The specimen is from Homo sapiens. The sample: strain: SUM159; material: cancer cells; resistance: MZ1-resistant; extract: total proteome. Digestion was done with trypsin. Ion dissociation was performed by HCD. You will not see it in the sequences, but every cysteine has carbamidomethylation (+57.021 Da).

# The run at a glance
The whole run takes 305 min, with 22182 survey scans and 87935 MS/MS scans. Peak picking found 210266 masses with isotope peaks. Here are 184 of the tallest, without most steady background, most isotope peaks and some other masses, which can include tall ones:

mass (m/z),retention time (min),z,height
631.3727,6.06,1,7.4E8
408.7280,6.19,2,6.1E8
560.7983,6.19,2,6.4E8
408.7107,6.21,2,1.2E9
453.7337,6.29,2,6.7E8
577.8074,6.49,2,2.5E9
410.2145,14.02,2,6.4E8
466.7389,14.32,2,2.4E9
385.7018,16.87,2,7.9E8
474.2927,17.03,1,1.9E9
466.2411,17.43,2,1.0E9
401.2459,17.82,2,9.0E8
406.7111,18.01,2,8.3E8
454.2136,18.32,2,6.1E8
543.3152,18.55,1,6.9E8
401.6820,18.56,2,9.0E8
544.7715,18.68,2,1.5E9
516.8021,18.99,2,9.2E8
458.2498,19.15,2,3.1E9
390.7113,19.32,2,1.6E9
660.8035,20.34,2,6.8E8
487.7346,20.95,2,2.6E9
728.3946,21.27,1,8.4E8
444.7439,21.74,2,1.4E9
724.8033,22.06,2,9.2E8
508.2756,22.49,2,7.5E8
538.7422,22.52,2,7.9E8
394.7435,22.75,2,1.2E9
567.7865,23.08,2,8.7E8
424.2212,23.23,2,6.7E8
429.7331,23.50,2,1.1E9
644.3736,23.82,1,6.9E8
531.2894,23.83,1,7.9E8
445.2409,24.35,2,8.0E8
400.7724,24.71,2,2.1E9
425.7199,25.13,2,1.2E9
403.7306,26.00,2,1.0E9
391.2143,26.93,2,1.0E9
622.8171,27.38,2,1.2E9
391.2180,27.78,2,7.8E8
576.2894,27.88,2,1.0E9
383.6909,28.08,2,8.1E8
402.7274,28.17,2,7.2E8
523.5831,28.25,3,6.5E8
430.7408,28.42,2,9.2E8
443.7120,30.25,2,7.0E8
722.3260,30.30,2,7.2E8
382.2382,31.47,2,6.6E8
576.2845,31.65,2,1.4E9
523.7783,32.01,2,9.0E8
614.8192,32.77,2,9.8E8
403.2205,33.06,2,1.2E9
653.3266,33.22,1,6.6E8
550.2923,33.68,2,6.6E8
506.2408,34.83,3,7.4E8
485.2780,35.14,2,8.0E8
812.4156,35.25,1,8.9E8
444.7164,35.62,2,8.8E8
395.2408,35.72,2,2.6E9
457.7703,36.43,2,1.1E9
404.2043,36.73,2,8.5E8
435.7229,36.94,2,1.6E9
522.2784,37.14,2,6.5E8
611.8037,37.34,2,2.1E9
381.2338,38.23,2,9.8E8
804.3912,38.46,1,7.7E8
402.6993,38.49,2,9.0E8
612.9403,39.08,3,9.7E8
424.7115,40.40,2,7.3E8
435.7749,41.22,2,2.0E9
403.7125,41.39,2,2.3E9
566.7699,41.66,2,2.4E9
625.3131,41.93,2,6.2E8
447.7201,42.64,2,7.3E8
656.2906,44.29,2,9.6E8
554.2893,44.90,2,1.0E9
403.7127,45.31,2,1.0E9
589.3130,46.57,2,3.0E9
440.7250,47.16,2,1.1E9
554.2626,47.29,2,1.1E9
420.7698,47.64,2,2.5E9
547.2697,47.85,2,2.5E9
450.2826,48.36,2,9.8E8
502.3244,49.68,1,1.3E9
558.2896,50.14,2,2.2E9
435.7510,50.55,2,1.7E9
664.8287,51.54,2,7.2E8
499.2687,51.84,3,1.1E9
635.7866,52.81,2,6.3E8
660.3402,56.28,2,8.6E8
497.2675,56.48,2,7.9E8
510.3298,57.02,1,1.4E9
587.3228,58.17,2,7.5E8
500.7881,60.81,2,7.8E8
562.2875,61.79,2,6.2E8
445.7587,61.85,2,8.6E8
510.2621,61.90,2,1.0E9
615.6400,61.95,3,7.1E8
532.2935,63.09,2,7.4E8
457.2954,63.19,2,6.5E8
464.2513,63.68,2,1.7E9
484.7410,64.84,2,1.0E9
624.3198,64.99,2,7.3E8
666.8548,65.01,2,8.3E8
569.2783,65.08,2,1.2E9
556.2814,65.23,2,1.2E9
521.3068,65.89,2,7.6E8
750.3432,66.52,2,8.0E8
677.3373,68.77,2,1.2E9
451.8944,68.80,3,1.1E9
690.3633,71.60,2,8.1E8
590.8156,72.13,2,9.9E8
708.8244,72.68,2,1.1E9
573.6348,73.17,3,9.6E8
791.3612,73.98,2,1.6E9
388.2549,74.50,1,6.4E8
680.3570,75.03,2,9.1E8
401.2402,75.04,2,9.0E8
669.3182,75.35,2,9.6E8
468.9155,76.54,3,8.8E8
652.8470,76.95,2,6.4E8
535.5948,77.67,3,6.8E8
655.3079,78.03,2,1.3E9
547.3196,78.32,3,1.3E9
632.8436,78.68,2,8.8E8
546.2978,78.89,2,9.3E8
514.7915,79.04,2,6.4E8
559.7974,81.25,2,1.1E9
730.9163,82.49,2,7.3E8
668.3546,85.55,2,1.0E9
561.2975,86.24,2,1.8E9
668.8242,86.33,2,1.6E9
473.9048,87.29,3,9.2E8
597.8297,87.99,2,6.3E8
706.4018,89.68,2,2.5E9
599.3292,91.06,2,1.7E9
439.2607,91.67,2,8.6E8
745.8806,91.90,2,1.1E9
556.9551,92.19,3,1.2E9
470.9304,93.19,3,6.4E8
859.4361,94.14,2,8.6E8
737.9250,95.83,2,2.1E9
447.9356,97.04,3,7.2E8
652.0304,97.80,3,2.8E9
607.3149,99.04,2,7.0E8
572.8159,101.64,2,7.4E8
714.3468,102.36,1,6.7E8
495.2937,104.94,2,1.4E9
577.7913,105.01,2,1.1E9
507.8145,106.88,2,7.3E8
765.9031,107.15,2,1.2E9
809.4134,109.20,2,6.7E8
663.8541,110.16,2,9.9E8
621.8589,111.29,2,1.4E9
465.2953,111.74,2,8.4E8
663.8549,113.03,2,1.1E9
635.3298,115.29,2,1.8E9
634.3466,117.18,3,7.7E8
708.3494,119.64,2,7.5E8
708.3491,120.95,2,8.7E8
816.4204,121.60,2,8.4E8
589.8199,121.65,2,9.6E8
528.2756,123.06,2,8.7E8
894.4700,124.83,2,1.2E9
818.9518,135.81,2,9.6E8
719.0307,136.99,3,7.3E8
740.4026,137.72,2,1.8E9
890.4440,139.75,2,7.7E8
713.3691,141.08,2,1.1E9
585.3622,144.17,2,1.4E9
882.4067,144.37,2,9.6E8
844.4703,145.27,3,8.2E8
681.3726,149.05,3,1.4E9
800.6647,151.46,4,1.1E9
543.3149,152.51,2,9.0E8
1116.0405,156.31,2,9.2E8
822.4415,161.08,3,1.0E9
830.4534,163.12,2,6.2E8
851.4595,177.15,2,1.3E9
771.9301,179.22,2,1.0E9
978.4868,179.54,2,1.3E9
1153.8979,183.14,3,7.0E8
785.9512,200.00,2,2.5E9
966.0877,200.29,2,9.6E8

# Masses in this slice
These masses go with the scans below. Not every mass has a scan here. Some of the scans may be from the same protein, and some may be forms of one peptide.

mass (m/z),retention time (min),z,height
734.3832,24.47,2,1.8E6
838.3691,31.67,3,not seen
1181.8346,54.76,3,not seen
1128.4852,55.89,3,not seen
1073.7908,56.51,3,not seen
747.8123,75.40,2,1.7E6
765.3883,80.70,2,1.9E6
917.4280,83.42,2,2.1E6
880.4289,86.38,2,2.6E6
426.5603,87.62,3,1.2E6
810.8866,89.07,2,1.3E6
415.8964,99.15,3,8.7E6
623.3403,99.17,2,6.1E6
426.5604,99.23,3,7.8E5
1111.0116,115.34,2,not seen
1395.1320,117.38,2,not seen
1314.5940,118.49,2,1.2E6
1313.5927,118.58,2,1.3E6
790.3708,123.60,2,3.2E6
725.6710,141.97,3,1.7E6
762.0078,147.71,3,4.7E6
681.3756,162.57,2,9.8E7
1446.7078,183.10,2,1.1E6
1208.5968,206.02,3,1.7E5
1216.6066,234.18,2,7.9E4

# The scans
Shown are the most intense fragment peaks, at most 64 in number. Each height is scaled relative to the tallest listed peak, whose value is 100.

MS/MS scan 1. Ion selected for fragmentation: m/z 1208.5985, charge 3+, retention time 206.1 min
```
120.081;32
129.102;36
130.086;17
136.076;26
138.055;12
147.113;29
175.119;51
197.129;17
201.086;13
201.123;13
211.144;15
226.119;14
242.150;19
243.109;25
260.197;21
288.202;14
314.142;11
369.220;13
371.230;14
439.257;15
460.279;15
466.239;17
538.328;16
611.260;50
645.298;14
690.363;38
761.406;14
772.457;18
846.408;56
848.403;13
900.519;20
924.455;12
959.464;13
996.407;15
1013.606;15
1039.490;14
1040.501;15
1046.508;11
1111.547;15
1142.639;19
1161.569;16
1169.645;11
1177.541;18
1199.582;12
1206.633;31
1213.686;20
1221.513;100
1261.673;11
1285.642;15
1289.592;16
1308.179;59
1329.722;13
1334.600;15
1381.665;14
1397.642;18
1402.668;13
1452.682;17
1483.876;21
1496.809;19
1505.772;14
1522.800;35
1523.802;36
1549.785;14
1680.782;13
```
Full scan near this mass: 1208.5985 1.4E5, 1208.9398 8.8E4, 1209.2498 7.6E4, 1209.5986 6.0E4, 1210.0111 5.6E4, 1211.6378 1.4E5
Fragment ions: imm(Y) = 136.08; y1 = 175.12; internal QGG = 243.11; internal PLID = 439.26; y4 = 466.24; internal PLIDV = 538.33; y12^2 = 611.26; b7 = 846.41; y10 = 996.41; b10 = 1169.65; y12 = 1221.51; y13 = 1334.60; b13 = 1496.81
What it could be:
1. DRTICTVPLIDVINGNTYEIIPQGGGDEDGYAR with an M+2 precursor (confidence 0.60)
2. DRTICTVPLIDVIN[Deamidated]GNTYEIIPQGGGDEDGYAR with an M+1 precursor (confidence 0.20)
3. DRTICTVPLIDVINGN[Deamidated]TYEIIPQGGGDEDGYAR with an M+1 precursor (confidence 0.05)
The 1 Da shift has two readings: isotope or deamidation.

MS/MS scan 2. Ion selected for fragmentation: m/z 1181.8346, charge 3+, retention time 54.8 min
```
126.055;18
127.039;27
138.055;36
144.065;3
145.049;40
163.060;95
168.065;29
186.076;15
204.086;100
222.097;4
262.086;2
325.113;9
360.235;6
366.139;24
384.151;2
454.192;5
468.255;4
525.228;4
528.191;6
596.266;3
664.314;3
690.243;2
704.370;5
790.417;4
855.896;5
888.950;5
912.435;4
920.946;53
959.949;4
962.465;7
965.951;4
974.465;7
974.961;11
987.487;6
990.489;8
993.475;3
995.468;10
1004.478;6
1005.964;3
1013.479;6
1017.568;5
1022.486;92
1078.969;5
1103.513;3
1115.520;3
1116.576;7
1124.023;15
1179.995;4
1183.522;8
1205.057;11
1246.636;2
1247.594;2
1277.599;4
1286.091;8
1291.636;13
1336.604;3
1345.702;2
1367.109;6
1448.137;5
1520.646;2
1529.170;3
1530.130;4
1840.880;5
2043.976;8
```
Fragment ions: HexNAc fragment oxonium = 138.06; HexNAc fragment oxonium = 144.07; HexNAc-2H2O oxonium = 168.07; HexNAc-H2O oxonium = 186.08; HexNAc oxonium = 204.09; b2 = 262.09; y3 = 360.24; HexHexNAc oxonium = 366.14; Hex2HexNAc oxonium = 528.19; y6 = 704.37; y14^2 = 790.42; Y0^2 = 920.95; y9 = 1017.57; Y1^2 = 1022.49; Y2^2 = 1124.02; Y3^2 = 1205.06; y11 = 1246.64; Y4^2 = 1286.09; y12 = 1345.70; Y5^2 = 1367.11; Y0 = 1840.88; Y1 = 2043.98
What it could be:
1. N[Glycan:HexNAc2Hex8]M[Oxidation]SFVNDLTVTQDGRK (confidence 0.90)

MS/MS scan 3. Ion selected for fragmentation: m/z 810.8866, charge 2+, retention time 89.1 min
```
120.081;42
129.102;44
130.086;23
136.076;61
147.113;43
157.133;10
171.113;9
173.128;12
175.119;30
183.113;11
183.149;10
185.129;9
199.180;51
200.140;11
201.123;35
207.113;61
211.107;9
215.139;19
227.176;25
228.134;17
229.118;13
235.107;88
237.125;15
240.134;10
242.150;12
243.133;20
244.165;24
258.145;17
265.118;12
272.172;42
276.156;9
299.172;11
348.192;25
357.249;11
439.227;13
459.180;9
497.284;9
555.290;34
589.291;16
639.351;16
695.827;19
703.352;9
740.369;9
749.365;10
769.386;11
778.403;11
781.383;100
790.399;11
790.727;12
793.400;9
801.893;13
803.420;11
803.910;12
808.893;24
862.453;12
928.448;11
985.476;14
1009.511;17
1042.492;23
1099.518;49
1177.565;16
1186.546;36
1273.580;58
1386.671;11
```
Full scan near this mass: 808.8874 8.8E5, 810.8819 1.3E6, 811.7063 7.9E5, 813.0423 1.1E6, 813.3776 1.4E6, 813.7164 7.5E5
Fragment ions: imm(F) = 120.08; imm(Y) = 136.08; internal LS-CO = 173.13; y1 = 175.12; internal LS-H2O = 183.11; internal LS = 201.12; a2 = 207.11; b2 = 235.11; y2 = 272.17; b3 = 348.19; y5 = 555.29; y7 = 781.38; y8 = 928.45; y9 = 985.48; y10 = 1042.49; y11 = 1099.52; y12 = 1186.55; y13 = 1273.58; y14 = 1386.67
What it could be:
1. AYLSSGGGFPEGPEPR (confidence 0.99)

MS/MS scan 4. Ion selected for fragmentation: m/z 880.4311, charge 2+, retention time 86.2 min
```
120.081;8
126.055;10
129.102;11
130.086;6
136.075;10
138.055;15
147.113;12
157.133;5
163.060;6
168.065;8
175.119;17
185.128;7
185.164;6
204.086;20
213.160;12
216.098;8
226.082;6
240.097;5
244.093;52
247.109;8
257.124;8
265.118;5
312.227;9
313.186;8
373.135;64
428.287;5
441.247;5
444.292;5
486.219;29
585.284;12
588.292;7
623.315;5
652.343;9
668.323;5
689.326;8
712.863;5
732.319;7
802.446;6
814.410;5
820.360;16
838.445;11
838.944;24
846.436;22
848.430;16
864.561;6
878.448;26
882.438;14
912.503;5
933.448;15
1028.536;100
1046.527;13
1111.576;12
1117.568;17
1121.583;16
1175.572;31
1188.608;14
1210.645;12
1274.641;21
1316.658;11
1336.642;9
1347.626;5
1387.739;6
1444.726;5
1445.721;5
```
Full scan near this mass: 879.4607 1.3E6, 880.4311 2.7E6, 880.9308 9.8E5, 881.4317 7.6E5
Fragment ions: y1 = 175.12; internal IV-CO = 185.16; internal IV = 213.16; a2 = 216.10; b2-H2O = 226.08; b2 = 244.09; internal VM[Oxidation] = 247.11; b3 = 373.14; y4 = 444.29; b4 = 486.22; b5 = 585.28; y10^2 = 588.29; b6-CH4SO = 668.32; b6 = 732.32; y7 = 802.45; y14-H2O^2 = 814.41; precursor-CH4SO^2 = 848.43; y9 = 1028.54; y10-CH4SO = 1111.58; y10 = 1175.57; y11-CH4SO = 1210.65; y11 = 1274.64
What it could be:
1. NEEIVM[Oxidation]PEEQTGLVR (confidence 0.99)

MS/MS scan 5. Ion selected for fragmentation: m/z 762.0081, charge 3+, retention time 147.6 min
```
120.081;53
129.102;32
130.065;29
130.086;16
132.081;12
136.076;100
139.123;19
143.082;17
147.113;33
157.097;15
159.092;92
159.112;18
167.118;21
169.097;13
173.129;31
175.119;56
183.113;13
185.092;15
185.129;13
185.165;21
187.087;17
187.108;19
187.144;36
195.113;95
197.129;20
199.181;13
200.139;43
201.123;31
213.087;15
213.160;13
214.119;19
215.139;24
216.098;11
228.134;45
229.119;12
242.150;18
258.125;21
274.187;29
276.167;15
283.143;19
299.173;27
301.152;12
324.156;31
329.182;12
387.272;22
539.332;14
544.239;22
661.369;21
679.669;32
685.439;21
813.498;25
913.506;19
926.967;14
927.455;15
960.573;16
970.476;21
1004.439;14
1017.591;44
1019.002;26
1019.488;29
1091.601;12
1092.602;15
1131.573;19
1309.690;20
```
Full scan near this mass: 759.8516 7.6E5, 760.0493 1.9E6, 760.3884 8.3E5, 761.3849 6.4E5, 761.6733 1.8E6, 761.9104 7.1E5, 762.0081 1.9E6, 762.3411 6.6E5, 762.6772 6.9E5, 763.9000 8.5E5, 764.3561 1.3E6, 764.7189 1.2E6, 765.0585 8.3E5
Fragment ions: no ion series assigned
What it could be: unassigned

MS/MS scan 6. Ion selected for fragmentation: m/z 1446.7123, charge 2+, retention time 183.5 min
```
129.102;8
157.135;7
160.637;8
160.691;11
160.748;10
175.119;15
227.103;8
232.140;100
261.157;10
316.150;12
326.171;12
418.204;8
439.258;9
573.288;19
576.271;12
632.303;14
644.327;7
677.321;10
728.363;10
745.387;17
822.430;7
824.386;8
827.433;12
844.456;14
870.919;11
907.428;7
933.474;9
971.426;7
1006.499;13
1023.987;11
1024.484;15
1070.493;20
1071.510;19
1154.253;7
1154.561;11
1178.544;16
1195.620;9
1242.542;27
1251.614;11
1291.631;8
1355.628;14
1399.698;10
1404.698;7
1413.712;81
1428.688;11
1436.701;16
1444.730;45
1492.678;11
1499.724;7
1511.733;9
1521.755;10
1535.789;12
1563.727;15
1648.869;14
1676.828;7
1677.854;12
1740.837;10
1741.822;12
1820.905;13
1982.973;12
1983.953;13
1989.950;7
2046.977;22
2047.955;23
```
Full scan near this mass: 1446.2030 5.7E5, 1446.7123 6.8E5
Fragment ions: y1 = 175.12; internal PE = 227.10; y2 = 232.14; b2 = 261.16; y4 = 418.20; y6 = 576.27; b5 = 632.30; y7 = 677.32; b6-NH3 = 728.36; b6 = 745.39; y8 = 824.39; b7-NH3 = 827.43; b7 = 844.46; y9-CH4SO = 907.43; y9 = 971.43; y10-CH4SO = 1006.50; y20^2 = 1023.99; y20^2 M+1 = 1024.48; y10 = 1070.49; y12-CH4SO = 1178.54; y12 = 1242.54; y13-CH4SO = 1291.63; y13 = 1355.63; precursor-CH4SO^2 = 1413.71; y14-CH4SO = 1428.69; precursor-H2O^2 = 1436.70; y14 = 1492.68; y15-CH4SO = 1499.72; b14 = 1535.79; y15 = 1563.73; b15 = 1648.87; b17 = 1820.91; y19 = 1989.95; y20 = 2046.98
What it could be:
1. LFENQLVGPESIAHIGDVM[Oxidation]FTGTADGR with an M+2 precursor (confidence 0.99)

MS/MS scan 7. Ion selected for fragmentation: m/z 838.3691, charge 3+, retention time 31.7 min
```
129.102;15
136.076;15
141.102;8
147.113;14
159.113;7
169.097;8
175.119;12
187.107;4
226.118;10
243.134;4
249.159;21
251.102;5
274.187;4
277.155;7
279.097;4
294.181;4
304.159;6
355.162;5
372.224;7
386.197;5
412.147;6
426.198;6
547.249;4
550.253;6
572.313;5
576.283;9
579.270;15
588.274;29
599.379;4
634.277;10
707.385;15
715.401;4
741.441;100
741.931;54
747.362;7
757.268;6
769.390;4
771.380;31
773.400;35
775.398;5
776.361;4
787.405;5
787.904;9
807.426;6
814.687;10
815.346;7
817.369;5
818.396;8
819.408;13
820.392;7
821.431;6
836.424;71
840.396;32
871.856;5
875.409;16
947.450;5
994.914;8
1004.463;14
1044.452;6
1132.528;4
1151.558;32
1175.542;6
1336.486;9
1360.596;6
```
Fragment ions: a2 = 141.10; b2 = 169.10; y1 = 175.12; y7^2 = 386.20; b4 = 426.20; y7-CH4SO = 707.39; y7 = 771.38; y23^3 = 814.69; b17^2 = 871.86; y19^2 = 994.91; y20^2 = 1044.45
What it could be:
1. APQEVEEDDGRSGAGEDPPM[Oxidation]PASR (confidence 0.60)

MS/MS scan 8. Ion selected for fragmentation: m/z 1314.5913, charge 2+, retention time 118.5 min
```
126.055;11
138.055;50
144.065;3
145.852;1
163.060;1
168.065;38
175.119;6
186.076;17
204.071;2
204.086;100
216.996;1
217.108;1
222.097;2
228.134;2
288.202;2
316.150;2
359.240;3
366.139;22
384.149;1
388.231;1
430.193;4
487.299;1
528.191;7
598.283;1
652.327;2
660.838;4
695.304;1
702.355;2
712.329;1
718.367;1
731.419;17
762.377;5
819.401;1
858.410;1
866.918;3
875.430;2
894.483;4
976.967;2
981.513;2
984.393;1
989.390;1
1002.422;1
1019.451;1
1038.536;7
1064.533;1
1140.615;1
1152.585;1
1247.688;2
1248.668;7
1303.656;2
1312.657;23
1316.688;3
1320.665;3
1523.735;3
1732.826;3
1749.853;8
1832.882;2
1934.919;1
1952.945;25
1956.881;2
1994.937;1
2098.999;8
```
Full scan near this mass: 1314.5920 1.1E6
Fragment ions: HexNAc fragment oxonium = 138.06; HexNAc fragment oxonium = 144.07; HexNAc-2H2O oxonium = 168.07; y1 = 175.12; HexNAc-H2O oxonium = 186.08; HexNAc oxonium = 204.09; internal LN = 228.13; y2 = 288.20; b3 = 316.15; y3 = 359.24; HexHexNAc oxonium = 366.14; b4 = 430.19; y4 = 487.30; Hex2HexNAc oxonium = 528.19; b6 = 598.28; y12-NH3^2 = 652.33; y12^2 = 660.84; b7-NH3 = 695.30; b7 = 712.33; y6 = 731.42; Y0^2 = 875.43; y7 = 894.48; Y1^2 = 976.97; y8 = 981.51; b10-NH3 = 1002.42; b10 = 1019.45; y9 = 1038.54; y10 = 1152.59; y12 = 1320.67; Y0 = 1749.85; Y1 = 1952.95; Y1+Fuc = 2099.00
What it could be:
1. SDLNPAN[Glycan:HexNAc2Hex2Fuc1]GSYPFQALR with an M+2 precursor (confidence 0.90)

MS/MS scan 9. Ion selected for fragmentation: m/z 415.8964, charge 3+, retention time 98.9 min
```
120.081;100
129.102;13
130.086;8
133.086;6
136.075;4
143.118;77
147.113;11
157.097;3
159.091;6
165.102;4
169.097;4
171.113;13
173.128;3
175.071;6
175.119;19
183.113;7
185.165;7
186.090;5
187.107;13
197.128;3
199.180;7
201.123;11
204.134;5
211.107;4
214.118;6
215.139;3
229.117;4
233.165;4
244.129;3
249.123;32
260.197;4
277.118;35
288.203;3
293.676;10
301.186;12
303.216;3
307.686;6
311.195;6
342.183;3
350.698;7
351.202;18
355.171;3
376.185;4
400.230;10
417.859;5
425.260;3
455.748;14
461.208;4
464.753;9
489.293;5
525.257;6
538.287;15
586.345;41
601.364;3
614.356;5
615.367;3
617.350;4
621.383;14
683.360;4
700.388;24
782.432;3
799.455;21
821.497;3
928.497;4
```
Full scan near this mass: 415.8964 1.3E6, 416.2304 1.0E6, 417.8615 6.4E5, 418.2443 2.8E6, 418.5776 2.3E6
Fragment ions: imm(F) = 120.08; a2 = 143.12; imm(W) = 159.09; b2 = 171.11; y1 = 175.12; internal EV-CO = 201.12; internal EV-H2O = 211.11; internal VN = 214.12; internal EV = 229.12; internal FE-CO = 249.12; internal FE = 277.12; y4^2 = 293.68; y2 = 303.22; y5-NH3^2 = 342.18; y5^2 = 350.70; internal FEV = 376.19; y6^2 = 400.23; y7-H2O^2 = 455.75; y7^2 = 464.75; y3 = 489.29; y8^2 = 538.29; y4 = 586.35; y5-NH3 = 683.36; y5 = 700.39; y6-NH3 = 782.43; y6 = 799.46; y7 = 928.50
What it could be:
1. GLFEVNPWKR (confidence 0.99)

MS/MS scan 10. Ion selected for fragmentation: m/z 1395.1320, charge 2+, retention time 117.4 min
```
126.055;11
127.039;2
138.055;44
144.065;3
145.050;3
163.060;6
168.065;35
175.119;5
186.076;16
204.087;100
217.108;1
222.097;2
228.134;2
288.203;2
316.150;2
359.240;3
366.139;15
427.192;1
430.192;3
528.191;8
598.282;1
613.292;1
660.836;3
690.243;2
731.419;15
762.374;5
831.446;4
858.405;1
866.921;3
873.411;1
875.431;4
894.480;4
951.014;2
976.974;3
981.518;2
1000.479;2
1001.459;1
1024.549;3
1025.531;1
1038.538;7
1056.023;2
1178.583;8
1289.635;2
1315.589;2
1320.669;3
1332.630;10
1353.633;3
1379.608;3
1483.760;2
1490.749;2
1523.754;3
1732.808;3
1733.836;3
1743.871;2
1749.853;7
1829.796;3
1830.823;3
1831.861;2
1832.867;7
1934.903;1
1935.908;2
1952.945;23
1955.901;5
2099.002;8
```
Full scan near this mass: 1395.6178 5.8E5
Fragment ions: HexNAc fragment oxonium = 138.06; HexNAc fragment oxonium = 144.07; HexNAc-2H2O oxonium = 168.07; y1 = 175.12; HexNAc-H2O oxonium = 186.08; HexNAc oxonium = 204.09; internal LN = 228.13; y2 = 288.20; b3 = 316.15; y3 = 359.24; HexHexNAc oxonium = 366.14; internal PANGS = 427.19; b4 = 430.19; Hex2HexNAc oxonium = 528.19; b6 = 598.28; y12^2 = 660.84; y6 = 731.42; Y0^2 = 875.43; y7 = 894.48; Y1^2 = 976.97; y8 = 981.52; y9 = 1038.54; y12 = 1320.67; Y0 = 1749.85; Y1 = 1952.95; Y1+Fuc = 2099.00
What it could be:
1. SDLNPANGSYPFQALR carrying about 1038 Da of N-glycan of unsettled composition, taking the precursor as the M+1 isotope peak (confidence 0.90)

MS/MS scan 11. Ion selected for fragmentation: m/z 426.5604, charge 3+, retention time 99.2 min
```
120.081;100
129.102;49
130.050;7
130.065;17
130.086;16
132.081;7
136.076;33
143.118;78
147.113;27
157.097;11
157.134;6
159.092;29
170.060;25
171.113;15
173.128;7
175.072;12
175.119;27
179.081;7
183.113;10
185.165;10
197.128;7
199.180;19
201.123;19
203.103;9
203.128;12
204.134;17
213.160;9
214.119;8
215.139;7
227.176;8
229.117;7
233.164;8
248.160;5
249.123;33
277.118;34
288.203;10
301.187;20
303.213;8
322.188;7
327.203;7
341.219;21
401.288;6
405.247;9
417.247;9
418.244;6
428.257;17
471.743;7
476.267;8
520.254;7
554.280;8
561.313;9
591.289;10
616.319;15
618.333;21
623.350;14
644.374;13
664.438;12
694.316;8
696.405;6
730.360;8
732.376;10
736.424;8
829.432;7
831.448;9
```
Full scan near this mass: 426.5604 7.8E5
Against scan 9, this peptide measures about 31.99 Da heavier. Recurring here: scan 9's b2, y1 and y2. Moved by the same mass, divided by the ion's charge: scan 9's y4 to 618.33, y5 to 732.38, y6 to 831.45, y8^2 to 554.28.
Fragment ions: imm(F) = 120.08; a2 = 143.12; imm(W) = 159.09; b2 = 171.11; y1 = 175.12; y2 = 303.21; y7-H2O^2 = 471.74; y8^2 = 554.28; y4 = 618.33; y5 = 732.38; y6 = 831.45
What it could be:
1. GLFEVNPW[Dioxidation]KR (confidence 0.75)

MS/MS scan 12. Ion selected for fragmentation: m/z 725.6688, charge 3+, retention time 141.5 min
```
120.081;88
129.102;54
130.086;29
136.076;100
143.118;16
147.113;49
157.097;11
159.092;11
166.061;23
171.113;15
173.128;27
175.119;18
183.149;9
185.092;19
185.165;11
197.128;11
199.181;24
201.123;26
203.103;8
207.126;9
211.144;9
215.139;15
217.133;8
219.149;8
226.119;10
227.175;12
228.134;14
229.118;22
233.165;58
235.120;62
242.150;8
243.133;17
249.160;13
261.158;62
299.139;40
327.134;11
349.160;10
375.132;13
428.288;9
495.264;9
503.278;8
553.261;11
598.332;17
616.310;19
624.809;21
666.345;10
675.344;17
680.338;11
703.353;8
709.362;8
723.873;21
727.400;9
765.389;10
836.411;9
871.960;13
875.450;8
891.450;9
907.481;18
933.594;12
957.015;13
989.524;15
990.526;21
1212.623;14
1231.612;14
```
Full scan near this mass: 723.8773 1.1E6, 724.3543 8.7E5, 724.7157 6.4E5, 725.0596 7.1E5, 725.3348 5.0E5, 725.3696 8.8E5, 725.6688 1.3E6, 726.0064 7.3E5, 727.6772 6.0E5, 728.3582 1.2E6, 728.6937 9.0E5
Fragment ions: imm(F) = 120.08; y1-H2O = 129.10; y1-NH3 = 130.09; imm(Y) = 136.08; y1 = 147.11; a2 = 299.14; b2 = 327.13; internal CDV = 375.13; y6 = 598.33; y11^2 = 616.31; y11 = 1231.61
What it could be:
1. YYECDVLPFM[Oxidation]EIGSVAHK with an M+1 precursor (confidence 0.45)

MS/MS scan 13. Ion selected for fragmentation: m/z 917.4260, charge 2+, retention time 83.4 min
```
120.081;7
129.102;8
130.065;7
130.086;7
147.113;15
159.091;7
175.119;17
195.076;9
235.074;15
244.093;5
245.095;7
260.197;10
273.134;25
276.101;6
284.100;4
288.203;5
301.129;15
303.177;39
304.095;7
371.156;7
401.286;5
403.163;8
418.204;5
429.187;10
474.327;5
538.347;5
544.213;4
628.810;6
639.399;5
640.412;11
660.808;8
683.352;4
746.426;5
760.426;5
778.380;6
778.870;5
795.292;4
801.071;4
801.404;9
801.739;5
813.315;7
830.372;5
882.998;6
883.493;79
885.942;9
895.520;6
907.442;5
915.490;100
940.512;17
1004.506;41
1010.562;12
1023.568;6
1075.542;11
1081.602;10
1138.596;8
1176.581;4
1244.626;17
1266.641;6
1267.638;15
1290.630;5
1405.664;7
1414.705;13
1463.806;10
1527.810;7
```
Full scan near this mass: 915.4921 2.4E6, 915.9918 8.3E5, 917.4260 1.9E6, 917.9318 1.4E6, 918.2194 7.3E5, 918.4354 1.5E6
Fragment ions: y1-H2O = 129.10; y1-NH3 = 130.09; y1 = 147.11; imm(W) = 159.09; y2 = 260.20; a2 = 273.13; b2-NH3 = 284.10; b2 = 301.13; b3 = 429.19; y4 = 474.33; b4 = 544.21; y7 = 760.43; b7-NH3 = 813.32; y9-CH4SO = 940.51; y9 = 1004.51; y10 = 1075.54; y11 = 1176.58; y12 = 1290.63; y13 = 1405.66
What it could be:
1. NWQDNTAPM[Oxidation]GNDTILK (confidence 0.99)

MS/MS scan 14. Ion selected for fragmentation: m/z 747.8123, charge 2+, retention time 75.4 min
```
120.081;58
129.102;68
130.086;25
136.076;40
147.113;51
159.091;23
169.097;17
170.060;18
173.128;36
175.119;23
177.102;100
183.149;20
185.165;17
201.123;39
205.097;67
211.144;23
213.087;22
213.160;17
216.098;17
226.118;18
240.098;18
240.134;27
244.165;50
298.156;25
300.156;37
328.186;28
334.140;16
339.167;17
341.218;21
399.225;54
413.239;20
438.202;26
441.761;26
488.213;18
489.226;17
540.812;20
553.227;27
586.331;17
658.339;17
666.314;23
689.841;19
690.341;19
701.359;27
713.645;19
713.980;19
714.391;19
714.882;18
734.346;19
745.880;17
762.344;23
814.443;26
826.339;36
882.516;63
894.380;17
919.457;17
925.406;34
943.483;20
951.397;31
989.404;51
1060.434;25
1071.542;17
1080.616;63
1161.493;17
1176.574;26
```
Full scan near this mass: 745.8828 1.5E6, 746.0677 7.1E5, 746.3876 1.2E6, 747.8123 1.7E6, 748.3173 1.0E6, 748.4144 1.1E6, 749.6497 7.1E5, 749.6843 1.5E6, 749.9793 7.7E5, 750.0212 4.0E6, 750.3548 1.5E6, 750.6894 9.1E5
Fragment ions: imm(F) = 120.08; y1-H2O = 129.10; y1-NH3 = 130.09; imm(Y) = 136.08; y1 = 147.11; a2 = 177.10; b2 = 205.10; b3 = 334.14; y4 = 438.20; b5-H2O = 488.21; y5-CH4SO = 489.23; y5 = 553.23; y6 = 666.31; y7-CH4SO = 762.34; y7 = 826.34; y8-CH4SO = 925.41; y8 = 989.40; y9 = 1060.43; y10 = 1161.49
What it could be:
1. GFETAYCIDSM[Oxidation]GK (confidence 0.90)

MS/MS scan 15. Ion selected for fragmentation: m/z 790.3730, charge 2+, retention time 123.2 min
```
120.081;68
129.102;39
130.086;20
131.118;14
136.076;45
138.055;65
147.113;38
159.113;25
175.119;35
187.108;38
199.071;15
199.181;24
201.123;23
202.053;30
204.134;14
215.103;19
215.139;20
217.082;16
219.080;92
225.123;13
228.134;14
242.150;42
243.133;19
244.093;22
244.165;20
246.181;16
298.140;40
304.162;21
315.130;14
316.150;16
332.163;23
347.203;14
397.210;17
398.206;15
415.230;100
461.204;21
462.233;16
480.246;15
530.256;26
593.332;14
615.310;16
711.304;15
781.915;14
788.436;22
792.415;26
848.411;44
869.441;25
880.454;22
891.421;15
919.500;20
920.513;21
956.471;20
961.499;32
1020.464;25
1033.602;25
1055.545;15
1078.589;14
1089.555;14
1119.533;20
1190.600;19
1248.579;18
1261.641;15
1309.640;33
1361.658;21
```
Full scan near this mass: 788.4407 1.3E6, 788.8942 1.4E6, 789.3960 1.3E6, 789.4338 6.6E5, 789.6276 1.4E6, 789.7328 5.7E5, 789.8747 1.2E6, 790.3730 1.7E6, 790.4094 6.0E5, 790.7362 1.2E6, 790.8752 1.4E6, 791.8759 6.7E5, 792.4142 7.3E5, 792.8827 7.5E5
Fragment ions: imm(F) = 120.08; y1-H2O = 129.10; y1-NH3 = 130.09; y1 = 147.11; y2-NH3 = 187.11; y2 = 204.13; b2 = 219.08; b3 = 332.16; b4-CH4SO = 397.21; y4-NH3 = 398.21; y4 = 415.23; b4 = 461.20; y5 = 530.26; y8 = 891.42; y9 = 1020.46; y10 = 1119.53; y11 = 1248.58; y12 = 1361.66
What it could be:
1. AM[Oxidation]IEVEDFVDPNGK (confidence 0.99)

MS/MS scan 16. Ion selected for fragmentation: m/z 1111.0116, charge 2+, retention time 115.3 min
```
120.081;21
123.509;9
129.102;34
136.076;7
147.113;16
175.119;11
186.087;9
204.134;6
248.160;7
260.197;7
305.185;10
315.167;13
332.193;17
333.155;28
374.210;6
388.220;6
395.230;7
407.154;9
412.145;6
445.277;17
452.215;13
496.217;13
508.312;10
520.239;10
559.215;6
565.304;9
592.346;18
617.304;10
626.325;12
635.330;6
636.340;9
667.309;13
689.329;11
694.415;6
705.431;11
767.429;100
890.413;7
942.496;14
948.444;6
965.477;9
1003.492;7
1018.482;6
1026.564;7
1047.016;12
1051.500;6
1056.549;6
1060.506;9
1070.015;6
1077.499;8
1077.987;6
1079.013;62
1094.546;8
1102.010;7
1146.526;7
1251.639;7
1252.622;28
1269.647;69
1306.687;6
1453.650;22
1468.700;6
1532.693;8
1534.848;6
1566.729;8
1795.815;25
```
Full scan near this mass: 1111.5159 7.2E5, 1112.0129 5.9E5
Fragment ions: imm(F) = 120.08; y1-H2O = 129.10; y1 = 147.11; y2 = 204.13; y3 = 305.19; b3 = 315.17; y4-CH4SO = 388.22; y4 = 452.22; b5-NH3 = 559.22; y5 = 565.30; y6 = 636.34; b6 = 689.33; precursor-CH4SO^2 = 1079.01; precursor-H2O^2 = 1102.01; y14-CH4SO = 1468.70; y14 = 1532.69
What it could be:
1. KADCTITM[Oxidation]ADSDFLALM[Oxidation]TGK (confidence 0.90)

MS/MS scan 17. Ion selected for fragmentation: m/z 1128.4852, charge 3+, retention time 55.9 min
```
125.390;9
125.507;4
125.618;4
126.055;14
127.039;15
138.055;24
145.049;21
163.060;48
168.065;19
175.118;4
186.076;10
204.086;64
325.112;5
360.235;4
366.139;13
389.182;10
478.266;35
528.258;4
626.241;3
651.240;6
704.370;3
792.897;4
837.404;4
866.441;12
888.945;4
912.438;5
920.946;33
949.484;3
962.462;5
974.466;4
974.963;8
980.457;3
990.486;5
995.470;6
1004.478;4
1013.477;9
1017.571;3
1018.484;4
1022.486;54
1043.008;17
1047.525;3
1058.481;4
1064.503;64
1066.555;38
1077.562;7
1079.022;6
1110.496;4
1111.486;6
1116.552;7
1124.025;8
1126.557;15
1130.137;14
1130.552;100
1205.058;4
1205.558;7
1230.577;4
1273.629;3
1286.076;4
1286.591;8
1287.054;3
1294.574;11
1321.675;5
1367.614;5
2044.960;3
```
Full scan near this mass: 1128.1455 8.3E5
Fragment ions: HexNAc fragment oxonium = 138.06; HexNAc-2H2O oxonium = 168.07; HexNAc-H2O oxonium = 186.08; HexNAc oxonium = 204.09; y3 = 360.24; HexHexNAc oxonium = 366.14; y6 = 704.37; Y0^2 = 920.95; y9 = 1017.57; Y1^2 = 1022.49; Y2^2 = 1124.03; Y3^2 = 1205.06; Y3^2 M+1 = 1205.56; Y4^2 = 1286.08
What it could be:
1. N[Glycan:HexNAc2Hex7]M[Oxidation]SFVNDLTVTQDGRK with an M+2 precursor (confidence 0.90)

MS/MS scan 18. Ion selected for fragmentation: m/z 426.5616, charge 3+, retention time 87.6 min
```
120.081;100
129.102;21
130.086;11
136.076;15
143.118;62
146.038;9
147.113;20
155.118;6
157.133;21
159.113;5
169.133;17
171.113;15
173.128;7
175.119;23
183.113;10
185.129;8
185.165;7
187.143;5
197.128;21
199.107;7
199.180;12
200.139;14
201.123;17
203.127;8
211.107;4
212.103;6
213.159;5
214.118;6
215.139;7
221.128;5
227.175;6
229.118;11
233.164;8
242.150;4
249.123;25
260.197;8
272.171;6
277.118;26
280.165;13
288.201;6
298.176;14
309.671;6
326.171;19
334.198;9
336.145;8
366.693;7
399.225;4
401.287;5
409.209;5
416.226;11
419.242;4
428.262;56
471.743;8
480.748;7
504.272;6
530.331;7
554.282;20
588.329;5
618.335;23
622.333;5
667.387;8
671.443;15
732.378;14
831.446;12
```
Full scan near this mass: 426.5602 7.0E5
Compared with scan 9, the neutral mass is about 32.00 Da heavier. Shared peaks include scan 9's b2 and y1. Moved by the same mass, divided by the ion's charge: that scan's y4 to 618.34, y4^2 to 309.67, y5 to 732.38, y5^2 to 366.69, y6 to 831.45.
Fragment ions: imm(F) = 120.08; a2 = 143.12; b2 = 171.11; y1 = 175.12; y4^2 = 309.67; y5^2 = 366.69; y6^2 = 416.23; y7-H2O^2 = 471.74; y7^2 = 480.75; y8^2 = 554.28; y4 = 618.34; y5 = 732.38; y6 = 831.45
What it could be:
1. GLFEVNPW[Dioxidation]KR (confidence 0.90)

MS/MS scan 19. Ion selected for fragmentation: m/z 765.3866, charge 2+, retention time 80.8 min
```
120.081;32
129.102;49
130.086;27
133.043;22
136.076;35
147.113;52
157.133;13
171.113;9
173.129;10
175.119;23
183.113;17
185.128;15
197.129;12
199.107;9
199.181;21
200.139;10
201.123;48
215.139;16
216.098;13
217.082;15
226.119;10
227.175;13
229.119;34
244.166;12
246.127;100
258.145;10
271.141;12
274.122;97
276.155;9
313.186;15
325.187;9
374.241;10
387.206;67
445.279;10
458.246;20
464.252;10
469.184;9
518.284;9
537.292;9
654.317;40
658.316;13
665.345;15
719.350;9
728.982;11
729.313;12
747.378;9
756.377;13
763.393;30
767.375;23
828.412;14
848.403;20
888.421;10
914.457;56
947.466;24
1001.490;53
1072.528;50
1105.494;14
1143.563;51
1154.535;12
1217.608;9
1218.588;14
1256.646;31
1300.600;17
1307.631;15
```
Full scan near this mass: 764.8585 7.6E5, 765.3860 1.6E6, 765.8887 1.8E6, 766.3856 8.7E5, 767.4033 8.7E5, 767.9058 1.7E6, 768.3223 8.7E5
Fragment ions: y1-H2O = 129.10; y1-NH3 = 130.09; a1 = 133.04; y1 = 147.11; internal LA-CO = 157.13; internal GL = 171.11; internal LA = 185.13; internal LL-CO = 199.18; internal LL = 227.18; a2 = 246.13; b2 = 274.12; y4 = 374.24; b3 = 387.21; y5 = 445.28; b4 = 458.25; precursor-H2O^2 = 756.38; y9 = 914.46; y10 = 1001.49; y11 = 1072.53; y12 = 1143.56; y13 = 1256.65
What it could be:
1. CLLAASPENEAGGLK (confidence 0.99)

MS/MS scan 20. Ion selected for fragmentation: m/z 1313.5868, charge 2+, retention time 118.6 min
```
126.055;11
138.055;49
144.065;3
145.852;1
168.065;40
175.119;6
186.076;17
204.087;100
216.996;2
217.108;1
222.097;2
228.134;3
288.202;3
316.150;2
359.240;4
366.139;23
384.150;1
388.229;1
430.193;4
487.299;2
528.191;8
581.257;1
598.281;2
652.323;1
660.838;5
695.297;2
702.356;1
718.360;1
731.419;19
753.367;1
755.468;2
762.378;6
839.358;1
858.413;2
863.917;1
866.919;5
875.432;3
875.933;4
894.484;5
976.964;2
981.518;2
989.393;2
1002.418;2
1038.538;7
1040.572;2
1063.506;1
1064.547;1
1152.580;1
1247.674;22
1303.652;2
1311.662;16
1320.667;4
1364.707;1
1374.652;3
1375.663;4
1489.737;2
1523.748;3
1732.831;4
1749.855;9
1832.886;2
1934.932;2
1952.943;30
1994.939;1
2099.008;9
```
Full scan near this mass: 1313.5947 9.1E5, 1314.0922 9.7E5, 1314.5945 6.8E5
Fragment ions: HexNAc fragment oxonium = 138.06; HexNAc fragment oxonium = 144.07; HexNAc-2H2O oxonium = 168.07; y1 = 175.12; HexNAc-H2O oxonium = 186.08; HexNAc oxonium = 204.09; internal LN = 228.13; y2 = 288.20; b3 = 316.15; y3 = 359.24; HexHexNAc oxonium = 366.14; b4 = 430.19; y4 = 487.30; Hex2HexNAc oxonium = 528.19; b6-NH3 = 581.26; b6 = 598.28; y12-NH3^2 = 652.32; y12^2 = 660.84; b7-NH3 = 695.30; y6 = 731.42; b9-NH3 = 839.36; Y0^2 = 875.43; Y0^2 M+1 = 875.93; y7 = 894.48; Y1^2 = 976.96; y8 = 981.52; b10-NH3 = 1002.42; y9 = 1038.54; y10 = 1152.58; y12-NH3 = 1303.65; y12 = 1320.67; Y0 = 1749.86; Y1 = 1952.94; Y1+Fuc = 2099.01
What it could be:
1. SDLNPAN[Glycan:HexNAc2Hex2Fuc1]GSYPFQALR (confidence 0.90)

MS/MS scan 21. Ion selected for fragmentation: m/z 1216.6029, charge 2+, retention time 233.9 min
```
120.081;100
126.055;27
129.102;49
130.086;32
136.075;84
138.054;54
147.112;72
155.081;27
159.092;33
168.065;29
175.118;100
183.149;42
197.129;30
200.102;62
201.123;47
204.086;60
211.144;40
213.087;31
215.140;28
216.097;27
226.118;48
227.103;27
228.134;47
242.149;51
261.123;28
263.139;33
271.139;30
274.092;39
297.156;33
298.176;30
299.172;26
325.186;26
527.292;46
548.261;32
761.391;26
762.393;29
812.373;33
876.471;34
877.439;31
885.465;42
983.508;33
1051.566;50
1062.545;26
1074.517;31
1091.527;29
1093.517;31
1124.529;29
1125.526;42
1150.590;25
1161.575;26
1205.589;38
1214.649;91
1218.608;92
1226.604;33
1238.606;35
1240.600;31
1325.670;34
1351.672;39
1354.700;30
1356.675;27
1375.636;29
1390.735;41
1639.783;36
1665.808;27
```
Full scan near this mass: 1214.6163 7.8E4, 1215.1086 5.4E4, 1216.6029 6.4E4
Fragment ions: imm(F) = 120.08; imm(Y) = 136.08; y1 = 175.12; b2 = 201.12; y5 = 548.26; y7 = 812.37; b11 = 1205.59; y11 = 1226.60; y12 = 1325.67; b13-H2O = 1375.64; y15 = 1639.78
What it could be:
1. TVDFSEIGEQVTSLITYGAMNR with an M+1 precursor (confidence 0.75)

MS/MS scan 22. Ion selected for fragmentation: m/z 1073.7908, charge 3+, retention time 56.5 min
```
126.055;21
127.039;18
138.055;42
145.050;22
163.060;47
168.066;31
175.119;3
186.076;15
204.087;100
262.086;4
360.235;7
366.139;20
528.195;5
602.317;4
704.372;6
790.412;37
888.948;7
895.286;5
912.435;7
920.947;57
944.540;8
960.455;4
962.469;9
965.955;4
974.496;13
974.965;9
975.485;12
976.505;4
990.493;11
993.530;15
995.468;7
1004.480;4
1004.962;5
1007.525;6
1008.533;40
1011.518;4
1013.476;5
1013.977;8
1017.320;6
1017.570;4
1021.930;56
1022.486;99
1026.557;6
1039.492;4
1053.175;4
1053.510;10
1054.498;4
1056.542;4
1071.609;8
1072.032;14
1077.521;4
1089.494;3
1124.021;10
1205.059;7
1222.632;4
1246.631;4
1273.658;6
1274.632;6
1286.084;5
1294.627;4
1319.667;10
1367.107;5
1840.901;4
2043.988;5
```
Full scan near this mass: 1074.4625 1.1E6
Fragment ions: HexNAc fragment oxonium = 138.06; HexNAc-2H2O oxonium = 168.07; HexNAc-H2O oxonium = 186.08; HexNAc oxonium = 204.09; b2 = 262.09; y3 = 360.24; HexHexNAc oxonium = 366.14; Hex2HexNAc oxonium = 528.20; y6 = 704.37; y14^2 = 790.41; Y0^2 = 920.95; y9 = 1017.57; Y1^2 = 1022.49; Y2^2 = 1124.02; Y3^2 = 1205.06; y11 = 1246.63; Y4^2 = 1286.08; Y5^2 = 1367.11; Y0 = 1840.90; Y1 = 2043.99
What it could be:
1. N[Glycan:HexNAc2Hex6]M[Oxidation]SFVNDLTVTQDGRK (confidence 0.90)

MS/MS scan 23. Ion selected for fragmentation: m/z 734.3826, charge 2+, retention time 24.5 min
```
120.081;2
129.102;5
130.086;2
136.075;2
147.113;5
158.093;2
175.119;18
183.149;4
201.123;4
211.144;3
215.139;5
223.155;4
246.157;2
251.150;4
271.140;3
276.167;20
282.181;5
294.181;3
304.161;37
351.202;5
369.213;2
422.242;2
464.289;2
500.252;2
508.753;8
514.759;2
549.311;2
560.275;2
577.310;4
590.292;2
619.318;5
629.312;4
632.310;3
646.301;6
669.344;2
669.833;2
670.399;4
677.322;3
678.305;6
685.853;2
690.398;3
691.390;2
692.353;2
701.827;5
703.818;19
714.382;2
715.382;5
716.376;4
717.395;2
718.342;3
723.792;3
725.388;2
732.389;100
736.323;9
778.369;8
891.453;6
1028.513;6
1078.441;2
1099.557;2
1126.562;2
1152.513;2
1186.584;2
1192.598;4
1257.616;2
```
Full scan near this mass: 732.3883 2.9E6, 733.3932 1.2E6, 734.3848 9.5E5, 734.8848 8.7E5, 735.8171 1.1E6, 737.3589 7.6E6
Fragment ions: y1-NH3 = 158.09; y1 = 175.12; a2 = 183.15; b2 = 211.14; y2 = 276.17; b3 = 282.18; b4-H2O = 351.20; b4 = 369.21; b5-H2O = 422.24; y10^2 = 514.76; a6 = 549.31; b6 = 577.31; y6 = 590.29; y13^2 = 629.31; y7 = 677.32; y14^2 = 685.85; b7 = 690.40; y8 = 778.37; y9 = 891.45; y10 = 1028.51; y11 = 1099.56; y12 = 1186.58; b13 = 1192.60; y13 = 1257.62
What it could be:
1. PLASAHLTSAAGDTR (confidence 0.99)

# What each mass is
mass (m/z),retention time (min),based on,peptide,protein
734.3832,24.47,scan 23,PLASAHLTSAAGDTR,GBF1
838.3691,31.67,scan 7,APQEVEEDDGRSGAGEDPPM[Oxidation]PASR (uncertain),"TACC3, if the peptide is right"
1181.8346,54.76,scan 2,N[Glycan:HexNAc2Hex8]M[Oxidation]SFVNDLTVTQDGRK,APMAP
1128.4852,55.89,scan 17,N[Glycan:HexNAc2Hex7]M[Oxidation]SFVNDLTVTQDGRK with an M+2 precursor,APMAP
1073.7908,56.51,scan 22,N[Glycan:HexNAc2Hex6]M[Oxidation]SFVNDLTVTQDGRK,APMAP
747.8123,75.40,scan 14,GFETAYCIDSM[Oxidation]GK,GALNT7
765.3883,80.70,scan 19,CLLAASPENEAGGLK,RBM28
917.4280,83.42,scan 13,NWQDNTAPM[Oxidation]GNDTILK,AHR
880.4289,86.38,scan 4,NEEIVM[Oxidation]PEEQTGLVR,GBF1
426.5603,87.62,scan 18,GLFEVNPW[Dioxidation]KR,APMAP
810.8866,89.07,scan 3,AYLSSGGGFPEGPEPR,ARVCF
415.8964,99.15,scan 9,GLFEVNPWKR,APMAP
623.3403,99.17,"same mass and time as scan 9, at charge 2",GLFEVNPWKR,APMAP
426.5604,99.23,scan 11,GLFEVNPW[Dioxidation]KR (uncertain),"APMAP, if the peptide is right"
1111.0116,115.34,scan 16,KADCTITM[Oxidation]ADSDFLALM[Oxidation]TGK,SCP2
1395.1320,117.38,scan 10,"SDLNPANGSYPFQALR plus an N-glycan near 1038 Da; its composition is open, taking the precursor as the M+1 isotope peak",PLBD2
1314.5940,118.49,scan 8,SDLNPAN[Glycan:HexNAc2Hex2Fuc1]GSYPFQALR with an M+2 precursor,PLBD2
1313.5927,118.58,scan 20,SDLNPAN[Glycan:HexNAc2Hex2Fuc1]GSYPFQALR,PLBD2
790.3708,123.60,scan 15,AM[Oxidation]IEVEDFVDPNGK,GBF1
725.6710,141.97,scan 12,YYECDVLPFM[Oxidation]EIGSVAHK with an M+1 precursor (only a guess),"WLS, if the peptide is right"
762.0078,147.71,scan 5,no label,-
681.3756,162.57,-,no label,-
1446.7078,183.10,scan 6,LFENQLVGPESIAHIGDVM[Oxidation]FTGTADGR with an M+2 precursor,APMAP
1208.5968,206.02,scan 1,DRTICTVPLIDVINGNTYEIIPQGGGDEDGYAR with an M+2 precursor (uncertain),GALNT7
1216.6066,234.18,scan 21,TVDFSEIGEQVTSLITYGAMNR with an M+1 precursor (uncertain),"SAMD9, if the peptide is right"

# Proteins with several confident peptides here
- Scans 1 and 14: 2 peptides of N-acetylgalactosaminyltransferase 7 (GALNT7, Q86SF2). These scans cover residues 321-353 and 539-551 of its 657 residues.
- Scans 2, 6, 9, 17, 18 and 22: 3 peptides of Adipocyte plasma membrane-associated protein (APMAP, Q9HDC9). These scans cover residues 94-120, 171-180 and 196-211 of its 416 residues. Scan 11 may belong here too.
- Scans 4, 15 and 23: 3 peptides of Golgi-specific brefeldin A-resistance guanine nucleotide exchange factor 1 (GBF1, Q92538). These scans cover residues 882-896, 1047-1060 and 1736-1750 of its 1860 residues.